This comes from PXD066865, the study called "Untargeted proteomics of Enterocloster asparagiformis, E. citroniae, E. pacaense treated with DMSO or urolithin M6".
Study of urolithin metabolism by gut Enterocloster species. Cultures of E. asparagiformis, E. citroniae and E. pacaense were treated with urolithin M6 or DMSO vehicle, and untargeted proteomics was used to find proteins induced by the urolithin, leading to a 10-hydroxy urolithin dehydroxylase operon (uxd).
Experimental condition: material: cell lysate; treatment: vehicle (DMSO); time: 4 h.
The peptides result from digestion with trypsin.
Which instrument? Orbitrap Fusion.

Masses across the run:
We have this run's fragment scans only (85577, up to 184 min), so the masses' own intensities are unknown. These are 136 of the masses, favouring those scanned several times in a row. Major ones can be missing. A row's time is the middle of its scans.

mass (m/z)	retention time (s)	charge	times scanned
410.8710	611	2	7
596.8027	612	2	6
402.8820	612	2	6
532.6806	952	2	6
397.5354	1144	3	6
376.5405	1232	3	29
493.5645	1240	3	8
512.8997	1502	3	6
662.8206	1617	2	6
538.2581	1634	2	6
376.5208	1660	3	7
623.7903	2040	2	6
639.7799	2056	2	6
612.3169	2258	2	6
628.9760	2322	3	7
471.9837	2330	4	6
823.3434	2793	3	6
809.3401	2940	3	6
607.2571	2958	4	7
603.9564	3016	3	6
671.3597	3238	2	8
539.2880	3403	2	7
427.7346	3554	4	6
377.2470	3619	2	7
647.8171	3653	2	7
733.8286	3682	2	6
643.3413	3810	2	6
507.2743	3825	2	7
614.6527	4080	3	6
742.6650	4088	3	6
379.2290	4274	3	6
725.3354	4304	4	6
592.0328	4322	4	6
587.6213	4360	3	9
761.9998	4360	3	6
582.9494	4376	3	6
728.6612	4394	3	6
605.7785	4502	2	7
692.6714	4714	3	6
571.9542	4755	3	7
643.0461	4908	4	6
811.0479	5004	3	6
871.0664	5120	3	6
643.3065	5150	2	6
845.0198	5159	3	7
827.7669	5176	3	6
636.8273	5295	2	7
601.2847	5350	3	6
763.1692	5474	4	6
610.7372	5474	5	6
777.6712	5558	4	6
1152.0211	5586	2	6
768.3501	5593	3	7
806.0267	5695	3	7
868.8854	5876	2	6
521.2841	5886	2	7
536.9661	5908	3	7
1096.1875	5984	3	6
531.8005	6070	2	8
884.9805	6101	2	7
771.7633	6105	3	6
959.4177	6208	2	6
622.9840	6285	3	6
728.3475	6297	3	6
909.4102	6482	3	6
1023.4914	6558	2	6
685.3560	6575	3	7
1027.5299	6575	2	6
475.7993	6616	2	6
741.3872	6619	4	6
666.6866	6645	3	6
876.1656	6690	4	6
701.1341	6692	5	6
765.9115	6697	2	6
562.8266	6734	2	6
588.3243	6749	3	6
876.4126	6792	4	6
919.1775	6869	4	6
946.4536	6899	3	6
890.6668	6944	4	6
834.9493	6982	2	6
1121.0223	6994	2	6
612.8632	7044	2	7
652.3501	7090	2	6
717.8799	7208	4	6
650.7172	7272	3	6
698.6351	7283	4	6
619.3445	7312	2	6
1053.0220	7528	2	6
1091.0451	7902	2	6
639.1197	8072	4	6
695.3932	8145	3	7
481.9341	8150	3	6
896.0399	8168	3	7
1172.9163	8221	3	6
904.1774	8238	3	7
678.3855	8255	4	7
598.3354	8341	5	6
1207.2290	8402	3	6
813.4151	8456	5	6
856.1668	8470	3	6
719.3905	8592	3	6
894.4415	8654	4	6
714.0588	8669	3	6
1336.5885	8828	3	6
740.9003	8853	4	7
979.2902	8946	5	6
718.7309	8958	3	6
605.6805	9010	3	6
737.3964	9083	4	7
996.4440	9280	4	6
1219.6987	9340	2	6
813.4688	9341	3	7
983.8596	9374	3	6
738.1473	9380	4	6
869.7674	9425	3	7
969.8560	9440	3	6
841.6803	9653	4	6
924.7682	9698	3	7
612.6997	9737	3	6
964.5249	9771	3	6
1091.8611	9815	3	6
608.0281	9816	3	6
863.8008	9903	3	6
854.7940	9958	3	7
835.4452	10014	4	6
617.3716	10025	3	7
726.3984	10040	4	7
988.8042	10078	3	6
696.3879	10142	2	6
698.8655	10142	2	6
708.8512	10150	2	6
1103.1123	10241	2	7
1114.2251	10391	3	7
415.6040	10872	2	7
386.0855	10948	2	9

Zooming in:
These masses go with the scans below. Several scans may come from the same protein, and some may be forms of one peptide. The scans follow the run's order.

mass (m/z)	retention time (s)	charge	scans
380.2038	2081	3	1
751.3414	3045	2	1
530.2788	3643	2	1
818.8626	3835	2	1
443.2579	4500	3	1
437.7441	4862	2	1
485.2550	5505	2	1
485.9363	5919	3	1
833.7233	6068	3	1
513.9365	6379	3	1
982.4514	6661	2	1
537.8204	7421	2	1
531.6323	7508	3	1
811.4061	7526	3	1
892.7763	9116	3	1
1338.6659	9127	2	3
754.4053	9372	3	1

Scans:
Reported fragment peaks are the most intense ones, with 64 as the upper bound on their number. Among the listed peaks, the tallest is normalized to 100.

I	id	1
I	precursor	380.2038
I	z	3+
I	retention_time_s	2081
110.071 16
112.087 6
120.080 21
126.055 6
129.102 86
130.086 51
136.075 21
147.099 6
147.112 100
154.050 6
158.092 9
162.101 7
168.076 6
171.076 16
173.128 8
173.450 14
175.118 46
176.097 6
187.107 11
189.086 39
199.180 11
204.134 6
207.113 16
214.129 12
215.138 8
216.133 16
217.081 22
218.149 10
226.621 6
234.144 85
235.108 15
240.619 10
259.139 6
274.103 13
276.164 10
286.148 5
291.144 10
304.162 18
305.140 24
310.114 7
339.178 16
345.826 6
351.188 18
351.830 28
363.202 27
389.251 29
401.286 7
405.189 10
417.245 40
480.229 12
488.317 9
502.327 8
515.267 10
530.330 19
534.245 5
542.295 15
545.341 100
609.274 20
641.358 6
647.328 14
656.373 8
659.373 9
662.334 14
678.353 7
Best hit: GRHEELLER [0.99]
Protein: a variant or close relative of ATP-binding cassette subfamily B protein (ABID13_000290, A0ABV2FRM9, Enterocloster citroniae)
Peak labels:
ion	m/z
y1	175.118
y3	417.245
b5++	305.140
b5	609.274
y4	530.330
y2	304.162
b3	351.188
immonium H	110.071
b4	480.229
b2	214.129
b4++	240.619
y5	659.373
y1-NH3	158.092
b3++	176.097
immonium R-NH3	112.087
y5-H2O	641.358
y2-H2O	286.148

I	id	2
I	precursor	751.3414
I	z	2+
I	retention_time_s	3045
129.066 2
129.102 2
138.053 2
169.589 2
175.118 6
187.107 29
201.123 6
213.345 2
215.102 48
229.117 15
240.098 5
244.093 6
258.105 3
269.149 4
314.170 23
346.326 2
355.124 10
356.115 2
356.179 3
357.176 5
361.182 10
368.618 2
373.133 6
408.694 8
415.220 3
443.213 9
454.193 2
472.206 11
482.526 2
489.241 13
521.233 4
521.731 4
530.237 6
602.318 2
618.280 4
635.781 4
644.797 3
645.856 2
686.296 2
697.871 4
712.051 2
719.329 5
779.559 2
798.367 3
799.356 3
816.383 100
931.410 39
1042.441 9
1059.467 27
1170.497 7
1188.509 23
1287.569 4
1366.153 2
Best hit: DVVEQDPTEQGER [0.99]
Protein: 3-dehydroquinate synthase (aroB, C0D9X2, [Clostridium] asparagiforme)
Peak labels:
ion	m/z
y7	816.383
b2	215.102
y8	931.410
a2	187.107
y9	1059.467
y10	1188.509
b3	314.170
VE internal	229.117
y4	489.241
EQD-H2O internal	355.124
y3	361.182
y9-NH3	1042.441
b4	443.213
y7++	408.694
y10-H2O	1170.497
VE-CO internal	201.123
y1	175.118
QD internal	244.093
EQD internal	373.133
y9++	530.237
VEQ internal	357.176
y6	719.329
EQ-H2O internal	240.098
y9-H2O++ isotope	521.731
y11-NH3++	635.781
y5	618.280
y11	1287.569
y9-H2O++	521.233
y7-H2O	798.367
y7-NH3	799.356
EQ internal	258.105
a4	415.220
b6	686.296

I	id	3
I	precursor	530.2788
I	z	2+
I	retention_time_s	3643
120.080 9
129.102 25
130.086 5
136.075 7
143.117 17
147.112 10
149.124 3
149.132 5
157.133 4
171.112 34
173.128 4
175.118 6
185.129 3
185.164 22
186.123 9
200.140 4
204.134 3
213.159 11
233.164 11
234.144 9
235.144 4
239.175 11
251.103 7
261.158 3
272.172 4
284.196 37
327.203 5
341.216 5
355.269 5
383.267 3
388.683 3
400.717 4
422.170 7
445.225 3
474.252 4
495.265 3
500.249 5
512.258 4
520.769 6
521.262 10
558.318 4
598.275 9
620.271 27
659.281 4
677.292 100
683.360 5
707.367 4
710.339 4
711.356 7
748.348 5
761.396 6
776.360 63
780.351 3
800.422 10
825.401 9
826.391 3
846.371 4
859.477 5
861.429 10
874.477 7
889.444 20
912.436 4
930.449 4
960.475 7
Best hit: VAIVGPTGC[+58.0055]GK [0.90]
Protein: ATP-binding cassette subfamily B protein (ABID13_000290, A0ABV2FRM9, Enterocloster citroniae)
Peak labels:
ion	m/z
y7	677.292
y8	776.360
b3	284.196
b2	171.112
y6	620.271
y1-H2O	129.102
IV-CO internal	185.164
y9	889.444
a2	143.117
IV internal	213.159
y1	147.112
y2-H2O	186.123
y4	422.170
y10	960.475
AIVG internal	341.216
y1-NH3	130.086
a4	355.269
AI-CO internal	157.133
y7-H2O	659.281
y2	204.134
y9++	445.225
AI internal	185.129
b4	383.267
y8++	388.683

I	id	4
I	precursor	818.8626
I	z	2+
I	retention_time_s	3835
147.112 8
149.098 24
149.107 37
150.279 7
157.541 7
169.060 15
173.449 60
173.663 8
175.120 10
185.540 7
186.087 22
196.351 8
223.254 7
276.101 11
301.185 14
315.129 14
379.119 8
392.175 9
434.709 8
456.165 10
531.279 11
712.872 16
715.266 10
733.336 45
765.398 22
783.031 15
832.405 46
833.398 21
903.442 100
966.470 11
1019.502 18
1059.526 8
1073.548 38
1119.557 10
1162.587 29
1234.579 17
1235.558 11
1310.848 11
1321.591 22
Best hit: GQESC[+58.0055]GIAVSDTEGPK with an M+1 precursor [0.90]
Protein: Amidophosphoribosyltransferase (purF, A0ABV1D9P6, Enterocloster hominis)
Peak labels:
ion	m/z
y9	903.442
y8	832.405
y7	733.336
y11	1073.548
b2	186.087
y13	1321.591
b2-NH3	169.060
b3	315.129
y3	301.185
y5	531.279
b7-H2O	715.266
y1	147.112

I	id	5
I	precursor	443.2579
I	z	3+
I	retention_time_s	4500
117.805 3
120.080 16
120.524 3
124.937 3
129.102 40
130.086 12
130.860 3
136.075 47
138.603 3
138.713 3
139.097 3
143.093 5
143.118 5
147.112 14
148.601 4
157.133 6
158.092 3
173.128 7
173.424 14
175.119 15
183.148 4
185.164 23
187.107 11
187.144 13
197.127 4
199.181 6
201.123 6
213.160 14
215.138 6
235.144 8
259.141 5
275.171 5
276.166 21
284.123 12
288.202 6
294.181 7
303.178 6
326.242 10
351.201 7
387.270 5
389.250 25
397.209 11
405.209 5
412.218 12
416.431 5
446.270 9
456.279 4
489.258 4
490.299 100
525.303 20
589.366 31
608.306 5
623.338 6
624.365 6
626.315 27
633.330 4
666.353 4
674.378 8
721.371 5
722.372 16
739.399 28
Best hit: DVKPGEIVTITR [0.98]
Protein: Amidophosphoribosyltransferase (purF, A0ABV1D9P6, Enterocloster hominis)
Peak labels:
ion	m/z
y4	490.299
y5	589.366
b7	739.399
b6	626.315
y3	389.250
y2	276.166
b7-NH3	722.372
y1	175.119
PGE internal	284.123
KPGE internal	412.218
a2	187.107
PGEI internal	397.209
b6-H2O	608.306
y2-NH3	259.141
y1-NH3	158.092

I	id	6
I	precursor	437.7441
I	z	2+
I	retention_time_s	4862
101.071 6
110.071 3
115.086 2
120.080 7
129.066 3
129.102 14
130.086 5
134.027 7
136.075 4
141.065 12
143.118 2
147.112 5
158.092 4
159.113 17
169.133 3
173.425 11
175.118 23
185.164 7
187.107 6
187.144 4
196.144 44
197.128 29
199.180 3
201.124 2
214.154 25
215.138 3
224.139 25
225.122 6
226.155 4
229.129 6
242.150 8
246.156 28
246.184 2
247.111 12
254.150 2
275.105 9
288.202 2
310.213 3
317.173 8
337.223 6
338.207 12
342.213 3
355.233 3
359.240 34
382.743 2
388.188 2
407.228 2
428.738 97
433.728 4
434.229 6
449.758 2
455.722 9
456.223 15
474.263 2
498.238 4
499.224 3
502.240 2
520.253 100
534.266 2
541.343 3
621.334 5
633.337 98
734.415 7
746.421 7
Best hit: QLLC[+58.0055]IAR [0.90]
Protein: ATP-binding cassette subfamily B protein (ABID13_000290, A0ABV2FRM9, Enterocloster citroniae)
Peak labels:
ion	m/z
y4	520.253
y5	633.337
precursor-H2O++	428.738
y3	359.240
y2	246.156
a2	214.154
b2-H2O	224.139
y1	175.118
b3-NH3	338.207
LC[+58.0055]-CO internal	247.111
LC[+58.0055] internal	275.105
y5++	317.173
b2	242.150
y6	746.421
b3-H2O	337.223
b2-NH3	225.122
y2-NH3	229.129
a1	101.071
y1-NH3	158.092
b4-H2O	498.238
b3	355.233
y3-NH3	342.213
b4-NH3	499.224
LLC[+58.0055] internal	388.188
y4-H2O	502.240

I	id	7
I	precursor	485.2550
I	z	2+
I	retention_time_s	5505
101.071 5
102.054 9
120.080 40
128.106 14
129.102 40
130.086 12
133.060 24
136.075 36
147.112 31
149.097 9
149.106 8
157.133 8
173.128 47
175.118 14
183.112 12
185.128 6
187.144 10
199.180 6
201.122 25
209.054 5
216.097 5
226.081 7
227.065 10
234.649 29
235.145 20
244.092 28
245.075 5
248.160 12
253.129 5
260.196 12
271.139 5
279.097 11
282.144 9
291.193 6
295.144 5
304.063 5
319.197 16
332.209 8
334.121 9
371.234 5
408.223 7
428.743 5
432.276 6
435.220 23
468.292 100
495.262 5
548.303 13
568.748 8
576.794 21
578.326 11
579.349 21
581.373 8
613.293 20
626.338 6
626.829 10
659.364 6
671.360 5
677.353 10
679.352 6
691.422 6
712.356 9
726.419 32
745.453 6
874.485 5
Best hit: DQFFLATK [0.98]
Protein: Aldo/keto reductase (ABID13_001938, A0AA41K4Z3, Enterocloster citroniae)
Peak labels:
ion	m/z
immonium F	120.080
y1-H2O	129.102
y6	726.419
y1	147.112
b2	244.092
y5	579.349
y3	319.197
y1-NH3	130.086
y2	248.160
b2-NH3	227.065
b2-H2O	226.081
y4	432.276
immonium Q	101.071
a2	216.097

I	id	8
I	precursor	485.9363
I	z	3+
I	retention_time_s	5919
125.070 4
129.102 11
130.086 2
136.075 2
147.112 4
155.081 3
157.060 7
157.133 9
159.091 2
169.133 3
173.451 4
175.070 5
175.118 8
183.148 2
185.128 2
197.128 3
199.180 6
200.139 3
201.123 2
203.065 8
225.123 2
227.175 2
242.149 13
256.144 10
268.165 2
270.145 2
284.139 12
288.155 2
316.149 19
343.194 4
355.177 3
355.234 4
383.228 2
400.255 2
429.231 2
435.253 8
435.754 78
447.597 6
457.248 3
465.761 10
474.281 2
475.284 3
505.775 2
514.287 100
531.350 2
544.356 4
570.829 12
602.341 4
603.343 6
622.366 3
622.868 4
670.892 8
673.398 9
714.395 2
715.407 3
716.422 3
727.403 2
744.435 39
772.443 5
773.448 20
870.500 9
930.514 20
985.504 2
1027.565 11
Best hit: SDIIPWAEQLKR [0.99]
Protein: Aldo/keto reductase (ABID13_001938, A0AA41K4Z3, Enterocloster citroniae)
Peak labels:
ion	m/z
y8++	514.287
y6	744.435
y7	930.514
b3	316.149
QL internal	242.149
PW internal	284.139
y9++	570.829
y8	1027.565
PW-CO internal	256.144
y7++	465.761
y5	673.398
y1	175.118
b2	203.065
II-CO internal	199.180
a2	175.070
y4	544.356
PWA internal	355.177
y3-NH3++	200.139
y7-NH3++	457.248
a3	288.155
immonium W	159.091
b4	429.231
y8-NH3++	505.775
II internal	227.175
y6-NH3	727.403

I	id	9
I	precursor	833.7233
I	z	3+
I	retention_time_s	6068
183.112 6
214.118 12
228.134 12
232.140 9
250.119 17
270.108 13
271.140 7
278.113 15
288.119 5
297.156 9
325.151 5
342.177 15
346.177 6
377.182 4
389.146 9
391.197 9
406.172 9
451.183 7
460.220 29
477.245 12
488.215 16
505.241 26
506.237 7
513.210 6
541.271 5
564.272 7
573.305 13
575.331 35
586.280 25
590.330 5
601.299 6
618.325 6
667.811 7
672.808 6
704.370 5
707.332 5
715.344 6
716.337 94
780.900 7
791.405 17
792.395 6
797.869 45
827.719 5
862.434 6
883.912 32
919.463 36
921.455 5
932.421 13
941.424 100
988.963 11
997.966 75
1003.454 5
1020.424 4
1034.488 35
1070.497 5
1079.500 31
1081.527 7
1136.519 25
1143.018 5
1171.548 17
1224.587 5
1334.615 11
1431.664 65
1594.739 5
Best hit: AGVNYIDTAYPYHDGASEPFVGR [0.99]
Protein: Aldo/keto reductase (ABID13_001938, A0AA41K4Z3, Enterocloster citroniae)
Peak labels:
ion	m/z
y17++	941.424
y13++	716.337
y18++	997.966
y13	1431.664
y14++	797.869
y9	919.463
y10	1034.488
y5	575.331
y16++	883.912
y19++	1079.500
b5	505.241
y20++	1136.519
y11++	586.280
y7	791.405
y11	1171.548
NY-CO internal	250.119
b5-NH3	488.215
b4	342.177
NY internal	278.113
y17-H2O++	932.421
DTA-H2O internal	270.108
b3	228.134
a5	477.245
VN internal	214.118
y12	1334.615
y18-H2O++	988.963
NYI internal	391.197
y2	232.140
GVN internal	271.140
DTAY internal	451.183
y12++	667.811
PYHD internal	513.210
b6	618.325
b6-NH3	601.299
b7-H2O	715.344
y14	1594.739
a6	590.330
y13-H2O++	707.332
y6	704.370
precursor-H2O+++	827.719
b4-NH3	325.151
DTA internal	288.119
y19-H2O++	1070.497
VNY internal	377.182

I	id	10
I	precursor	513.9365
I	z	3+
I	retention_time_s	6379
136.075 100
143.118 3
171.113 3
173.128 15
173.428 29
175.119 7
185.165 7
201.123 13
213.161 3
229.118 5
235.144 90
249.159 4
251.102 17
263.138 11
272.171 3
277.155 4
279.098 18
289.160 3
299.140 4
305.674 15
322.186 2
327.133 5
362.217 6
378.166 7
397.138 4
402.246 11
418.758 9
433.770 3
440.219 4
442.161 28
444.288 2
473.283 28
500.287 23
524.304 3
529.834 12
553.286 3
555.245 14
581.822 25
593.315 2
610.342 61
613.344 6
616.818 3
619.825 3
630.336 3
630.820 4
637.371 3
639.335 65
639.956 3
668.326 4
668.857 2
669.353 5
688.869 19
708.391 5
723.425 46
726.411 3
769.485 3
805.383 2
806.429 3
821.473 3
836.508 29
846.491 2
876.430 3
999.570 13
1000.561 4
Best hit: YVDYYLLHALNR [0.99]
Protein: Aldo/keto reductase (ABID13_001938, A0AA41K4Z3, Enterocloster citroniae)
Peak labels:
ion	m/z
immonium Y	136.075
a2	235.144
y10++	639.335
y5	610.342
y6	723.425
y7	836.508
DYY internal	442.161
y4	473.283
y9++	581.822
y8++	500.287
y11++	688.869
DY internal	279.098
DY-CO internal	251.102
y5++	305.674
DYYL internal	555.245
y8	999.570
b2	263.138
y3	402.246
y7++	418.758
y1	175.119
b3	378.166
y6++	362.217
YY internal	327.133
y10-NH3++	630.820
YY-CO internal	299.140
YL-CO internal	249.159
YYL internal	440.219
YL internal	277.155
y2	289.160
y10-H2O++	630.336
y5-NH3	593.315
LHA internal	322.186

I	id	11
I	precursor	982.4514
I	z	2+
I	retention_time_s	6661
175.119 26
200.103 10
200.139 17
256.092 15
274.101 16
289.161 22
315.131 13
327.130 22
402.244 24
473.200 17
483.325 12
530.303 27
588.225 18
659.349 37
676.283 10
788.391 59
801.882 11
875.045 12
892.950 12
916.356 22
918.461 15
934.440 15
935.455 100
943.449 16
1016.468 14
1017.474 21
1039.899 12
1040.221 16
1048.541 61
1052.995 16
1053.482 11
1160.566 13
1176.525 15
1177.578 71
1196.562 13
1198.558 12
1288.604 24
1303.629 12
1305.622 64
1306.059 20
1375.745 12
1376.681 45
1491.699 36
Best hit: ADSAQDAQELFEEQLNR [0.99]
Protein: Aldo/keto reductase (ABID13_001938, A0AA41K4Z3, Enterocloster citroniae)
Peak labels:
ion	m/z
y7	935.455
y9	1177.578
y10	1305.622
y8	1048.541
y6	788.391
y11	1376.681
y5	659.349
y12	1491.699
y4	530.303
y1	175.119
y3	402.244
y10-NH3	1288.604
b4-H2O	327.130
b9	916.356
y2	289.161
b6	588.225
b5	473.200
b3	274.101
b3-H2O	256.092
b11	1176.525
y9-NH3	1160.566
AQD internal	315.131
y13-NH3++	801.882
AQ internal	200.103

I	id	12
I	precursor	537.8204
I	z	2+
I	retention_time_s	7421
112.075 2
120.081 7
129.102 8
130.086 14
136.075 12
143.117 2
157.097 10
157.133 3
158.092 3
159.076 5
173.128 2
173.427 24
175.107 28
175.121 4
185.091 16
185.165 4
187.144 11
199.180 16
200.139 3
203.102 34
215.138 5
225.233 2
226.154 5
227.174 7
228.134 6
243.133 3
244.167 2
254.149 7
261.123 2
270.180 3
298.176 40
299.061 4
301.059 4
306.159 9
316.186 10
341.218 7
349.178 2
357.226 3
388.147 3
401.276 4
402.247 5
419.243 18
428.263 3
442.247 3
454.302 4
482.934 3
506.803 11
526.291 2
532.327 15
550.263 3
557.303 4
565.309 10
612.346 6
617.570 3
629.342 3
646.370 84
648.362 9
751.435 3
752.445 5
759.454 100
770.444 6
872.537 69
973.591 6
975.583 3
Best hit: TTIINLLMR [0.70]; else TTLINLLMR [0.30]
The I/L forms fit the peaks equally well.
Protein: ATP-binding cassette subfamily B protein (ABID13_000290, A0ABV2FRM9, Enterocloster citroniae)
Peak labels for the leading candidate:
ion	m/z
y6	759.454
y5	646.370
y7	872.537
b3-H2O	298.176
b2	203.102
a2	175.107
y3	419.243
b2-H2O	185.091
II-CO internal	199.180
y4	532.327
TI-CO internal	187.144
b3	316.186
y2	306.159
II internal	227.174
IIN internal	341.218
IN internal	228.134
y8	973.591
TI internal	215.138
y1	175.121
IINL internal	454.302
y7-NH3++	428.263
IN-CO internal	200.139
y5-NH3	629.342
y1-NH3	158.092
b5-NH3	526.291

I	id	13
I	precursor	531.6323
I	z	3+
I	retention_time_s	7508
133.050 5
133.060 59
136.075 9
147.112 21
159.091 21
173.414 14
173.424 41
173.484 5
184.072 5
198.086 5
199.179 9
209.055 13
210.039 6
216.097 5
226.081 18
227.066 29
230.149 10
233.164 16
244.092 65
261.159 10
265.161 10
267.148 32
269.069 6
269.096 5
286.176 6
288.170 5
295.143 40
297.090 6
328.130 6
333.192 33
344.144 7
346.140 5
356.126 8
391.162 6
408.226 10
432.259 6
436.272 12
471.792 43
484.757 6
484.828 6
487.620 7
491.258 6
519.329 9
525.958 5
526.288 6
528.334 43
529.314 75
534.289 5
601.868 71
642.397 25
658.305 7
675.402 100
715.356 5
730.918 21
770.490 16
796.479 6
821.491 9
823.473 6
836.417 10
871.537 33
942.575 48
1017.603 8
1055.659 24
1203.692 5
Against scan 7, the neutral mass is about 623.38 Da heavier. Recurring here: scan 7's b2 and y1. Moved by the same mass: that scan's y2 to 871.537 (y7 here), y3 to 942.575 (y8 here), y4 to 1055.659 (y9 here).
Best hit: DQFFLATKLPVWK [0.99]
Protein: Aldo/keto reductase (ABID13_001938, A0AA41K4Z3, Enterocloster citroniae)
Peak labels:
ion	m/z
y11++	675.402
y4	529.314
y10++	601.868
b2	244.092
y8	942.575
y8++	471.792
y9++	528.334
FF internal	295.143
y7	871.537
y2	333.192
FF-CO internal	267.148
b2-NH3	227.066
y5	642.397
y9	1055.659
y1	147.112
y12-NH3++	730.918
immonium W	159.091
b2-H2O	226.081
FL-CO internal	233.164
y6	770.490
y7++	436.272
FL internal	261.159
FFL internal	408.226
TK internal	230.149
y4++	265.161
y9-H2O++	519.329
LAT internal	286.176
y3	432.259
b3	391.162
precursor-NH3+++ isotope	526.288
precursor-NH3+++	525.958
a2	216.097

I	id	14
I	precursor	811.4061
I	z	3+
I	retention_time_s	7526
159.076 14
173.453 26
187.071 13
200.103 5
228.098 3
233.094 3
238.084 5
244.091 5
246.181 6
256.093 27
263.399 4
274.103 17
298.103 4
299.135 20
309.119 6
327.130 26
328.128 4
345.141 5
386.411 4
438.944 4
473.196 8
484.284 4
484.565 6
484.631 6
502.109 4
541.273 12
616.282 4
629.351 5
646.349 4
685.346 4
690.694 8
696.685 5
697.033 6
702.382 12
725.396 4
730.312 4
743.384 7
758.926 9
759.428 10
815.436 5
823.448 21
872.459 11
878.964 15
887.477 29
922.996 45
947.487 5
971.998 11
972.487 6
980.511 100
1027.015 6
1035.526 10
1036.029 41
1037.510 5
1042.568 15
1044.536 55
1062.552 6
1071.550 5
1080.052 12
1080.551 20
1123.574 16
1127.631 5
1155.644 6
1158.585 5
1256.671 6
Best hit: ADSAQDAQELFEEQLNRLQVK [0.99]
Protein: Aldo/keto reductase (ABID13_001938, A0AA41K4Z3, Enterocloster citroniae)
Peak labels:
ion	m/z
y16++	980.511
y17++	1044.536
y15++	922.996
y17-NH3++	1036.029
y14++	887.477
b3-H2O	256.093
b4-H2O	327.130
y13++	823.448
y18++ isotope	1080.551
b3	274.103
y19++	1123.574
y14-NH3++	878.964
a2	159.076
b2	187.071
y11++	702.382
y18++	1080.052
y16-NH3++	971.998
y17-H2O++	1035.526
y12++ isotope	759.428
y12++	758.926
b5	473.196
y2	246.181
AQ internal	200.103
y18-NH3++	1071.550
b4	345.141
QD internal	244.091

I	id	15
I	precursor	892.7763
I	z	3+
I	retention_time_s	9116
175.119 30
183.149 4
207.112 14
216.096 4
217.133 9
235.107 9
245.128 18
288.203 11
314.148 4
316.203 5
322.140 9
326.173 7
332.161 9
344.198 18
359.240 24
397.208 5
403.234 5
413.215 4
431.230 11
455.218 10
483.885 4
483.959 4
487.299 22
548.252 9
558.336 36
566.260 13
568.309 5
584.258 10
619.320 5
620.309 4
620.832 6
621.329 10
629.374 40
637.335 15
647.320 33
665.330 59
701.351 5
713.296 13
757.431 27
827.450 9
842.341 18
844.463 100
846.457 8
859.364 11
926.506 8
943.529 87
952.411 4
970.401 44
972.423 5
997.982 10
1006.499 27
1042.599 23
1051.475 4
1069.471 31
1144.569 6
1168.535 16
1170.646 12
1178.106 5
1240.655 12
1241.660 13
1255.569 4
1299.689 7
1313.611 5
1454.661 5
Best hit: SFSPFVPLDEEEEQVVSQAAQAIR [0.99]
Protein: Aldo/keto reductase (ABID13_001938, A0AA41K4Z3, Enterocloster citroniae)
Peak labels:
ion	m/z
y8	844.463
y9	943.529
b6	665.330
y6	629.374
y5	558.336
b6-H2O	647.320
y1	175.119
y18++	1006.499
y7	757.431
y3	359.240
y10	1042.599
y4	487.299
PFV internal	344.198
PF internal	245.128
a6	637.335
a2	207.112
b5	566.260
PLDEEE internal	713.296
SPFV internal	431.230
y2	288.203
PLDEE internal	584.258
y18-NH3++	997.982
b3	322.140
PF-CO internal	217.133
b2	235.107
b5-H2O	548.252
FSP internal	332.161
y9-NH3	926.506
y12	1299.689
PLD internal	326.173
y21++	1178.106
SQ internal	216.096
FSP-H2O internal	314.148

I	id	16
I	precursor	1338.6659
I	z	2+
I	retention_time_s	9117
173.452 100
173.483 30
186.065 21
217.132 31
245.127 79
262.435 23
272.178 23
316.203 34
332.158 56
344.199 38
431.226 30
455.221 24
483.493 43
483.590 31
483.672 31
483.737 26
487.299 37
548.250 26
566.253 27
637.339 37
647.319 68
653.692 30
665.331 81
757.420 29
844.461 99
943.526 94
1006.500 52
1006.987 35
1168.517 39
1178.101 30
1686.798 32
The same neutral mass as scan 15, in a different charge state and at about the same time. Recurring here: that scan's b5, b6, y4, y7, y8, y9, y18++ and y21++.
Best hit: SFSPFVPLDEEEEQVVSQAAQAIR [0.90]
Protein: Aldo/keto reductase (ABID13_001938, A0AA41K4Z3, Enterocloster citroniae)
Peak labels:
ion	m/z
y8	844.461
y9	943.526
b6	665.331
PF internal	245.127
b6-H2O	647.319
FSP internal	332.158
y18++	1006.500
PFV internal	344.199
y4	487.299
y15	1686.798
PF-CO internal	217.132
SPFV internal	431.226
y21++	1178.101
y7	757.420
b5	566.253
b5-H2O	548.250

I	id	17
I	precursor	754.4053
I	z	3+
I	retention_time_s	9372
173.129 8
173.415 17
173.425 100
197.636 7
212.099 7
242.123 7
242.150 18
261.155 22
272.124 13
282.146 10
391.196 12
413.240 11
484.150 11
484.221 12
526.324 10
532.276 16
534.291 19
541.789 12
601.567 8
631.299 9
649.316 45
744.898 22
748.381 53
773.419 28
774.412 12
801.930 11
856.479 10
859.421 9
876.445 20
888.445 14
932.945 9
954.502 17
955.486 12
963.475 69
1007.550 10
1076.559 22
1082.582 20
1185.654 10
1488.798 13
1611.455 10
Best hit: GVDFIQIPTTLLSQVDSSVGGK [0.90]
Protein: 3-dehydroquinate synthase (aroB, C0D9X2, [Clostridium] asparagiforme)
Peak labels:
ion	m/z
y10	963.475
y8	748.381
y7	649.316
b7	773.419
y11	1076.559
y15++	744.898
y3	261.155
y9	876.445
y6	534.291
IQ internal	242.150
b9-NH3	954.502
b5	532.276
y15	1488.798
b3	272.124
IPTT internal	413.240
b11	1185.654
PTTLL internal	526.324
y9-NH3	859.421
y7-H2O	631.299

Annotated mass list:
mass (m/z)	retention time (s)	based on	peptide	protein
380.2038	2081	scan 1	GRHEELLER	a variant or close relative of ATP-binding cassette subfamily B protein (A0ABV2FRM9)
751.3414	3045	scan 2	DVVEQDPTEQGER	aroB
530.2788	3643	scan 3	VAIVGPTGC[+58.0055]GK	ATP-binding cassette subfamily B protein (A0ABV2FRM9)
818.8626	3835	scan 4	GQESC[+58.0055]GIAVSDTEGPK with an M+1 precursor	purF
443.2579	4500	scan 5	DVKPGEIVTITR	purF
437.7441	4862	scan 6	QLLC[+58.0055]IAR	ATP-binding cassette subfamily B protein (A0ABV2FRM9)
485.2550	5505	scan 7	DQFFLATK	Aldo/keto reductase (A0AA41K4Z3)
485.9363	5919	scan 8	SDIIPWAEQLKR	Aldo/keto reductase (A0AA41K4Z3)
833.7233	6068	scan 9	AGVNYIDTAYPYHDGASEPFVGR	Aldo/keto reductase (A0AA41K4Z3)
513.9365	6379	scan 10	YVDYYLLHALNR	Aldo/keto reductase (A0AA41K4Z3)
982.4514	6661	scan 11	ADSAQDAQELFEEQLNR	Aldo/keto reductase (A0AA41K4Z3)
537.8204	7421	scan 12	TTIINLLMR (I or L uncertain)	ATP-binding cassette subfamily B protein (A0ABV2FRM9)
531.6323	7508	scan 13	DQFFLATKLPVWK	Aldo/keto reductase (A0AA41K4Z3)
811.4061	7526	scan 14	ADSAQDAQELFEEQLNRLQVK	Aldo/keto reductase (A0AA41K4Z3)
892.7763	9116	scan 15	SFSPFVPLDEEEEQVVSQAAQAIR	Aldo/keto reductase (A0AA41K4Z3)
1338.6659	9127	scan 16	SFSPFVPLDEEEEQVVSQAAQAIR	Aldo/keto reductase (A0AA41K4Z3)
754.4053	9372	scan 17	GVDFIQIPTTLLSQVDSSVGGK	aroB

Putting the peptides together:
- Scans 1, 3, 6 and 12: 4 peptides of ATP-binding cassette subfamily B protein (ABID13_000290, A0ABV2FRM9, Enterocloster citroniae) or of its close relatives.
- Scans 2 and 17: 2 peptides of 3-dehydroquinate synthase (aroB, C0D9X2, [Clostridium] asparagiforme). These scans cover residues 124-145 and 231-243 of its 365 residues.
- Scans 4 and 5: 2 peptides of Amidophosphoribosyltransferase (purF, A0ABV1D9P6, Enterocloster hominis). These scans cover residues 47-62 and 233-244 of its 482 residues.
- Scans 7, 8, 9, 10, 11, 13, 14, 15 and 16: 8 peptides of Aldo/keto reductase (ABID13_001938, A0AA41K4Z3, Enterocloster citroniae). These scans cover residues 48-70, 78-123, 132-143 and 265-288 of its 393 residues.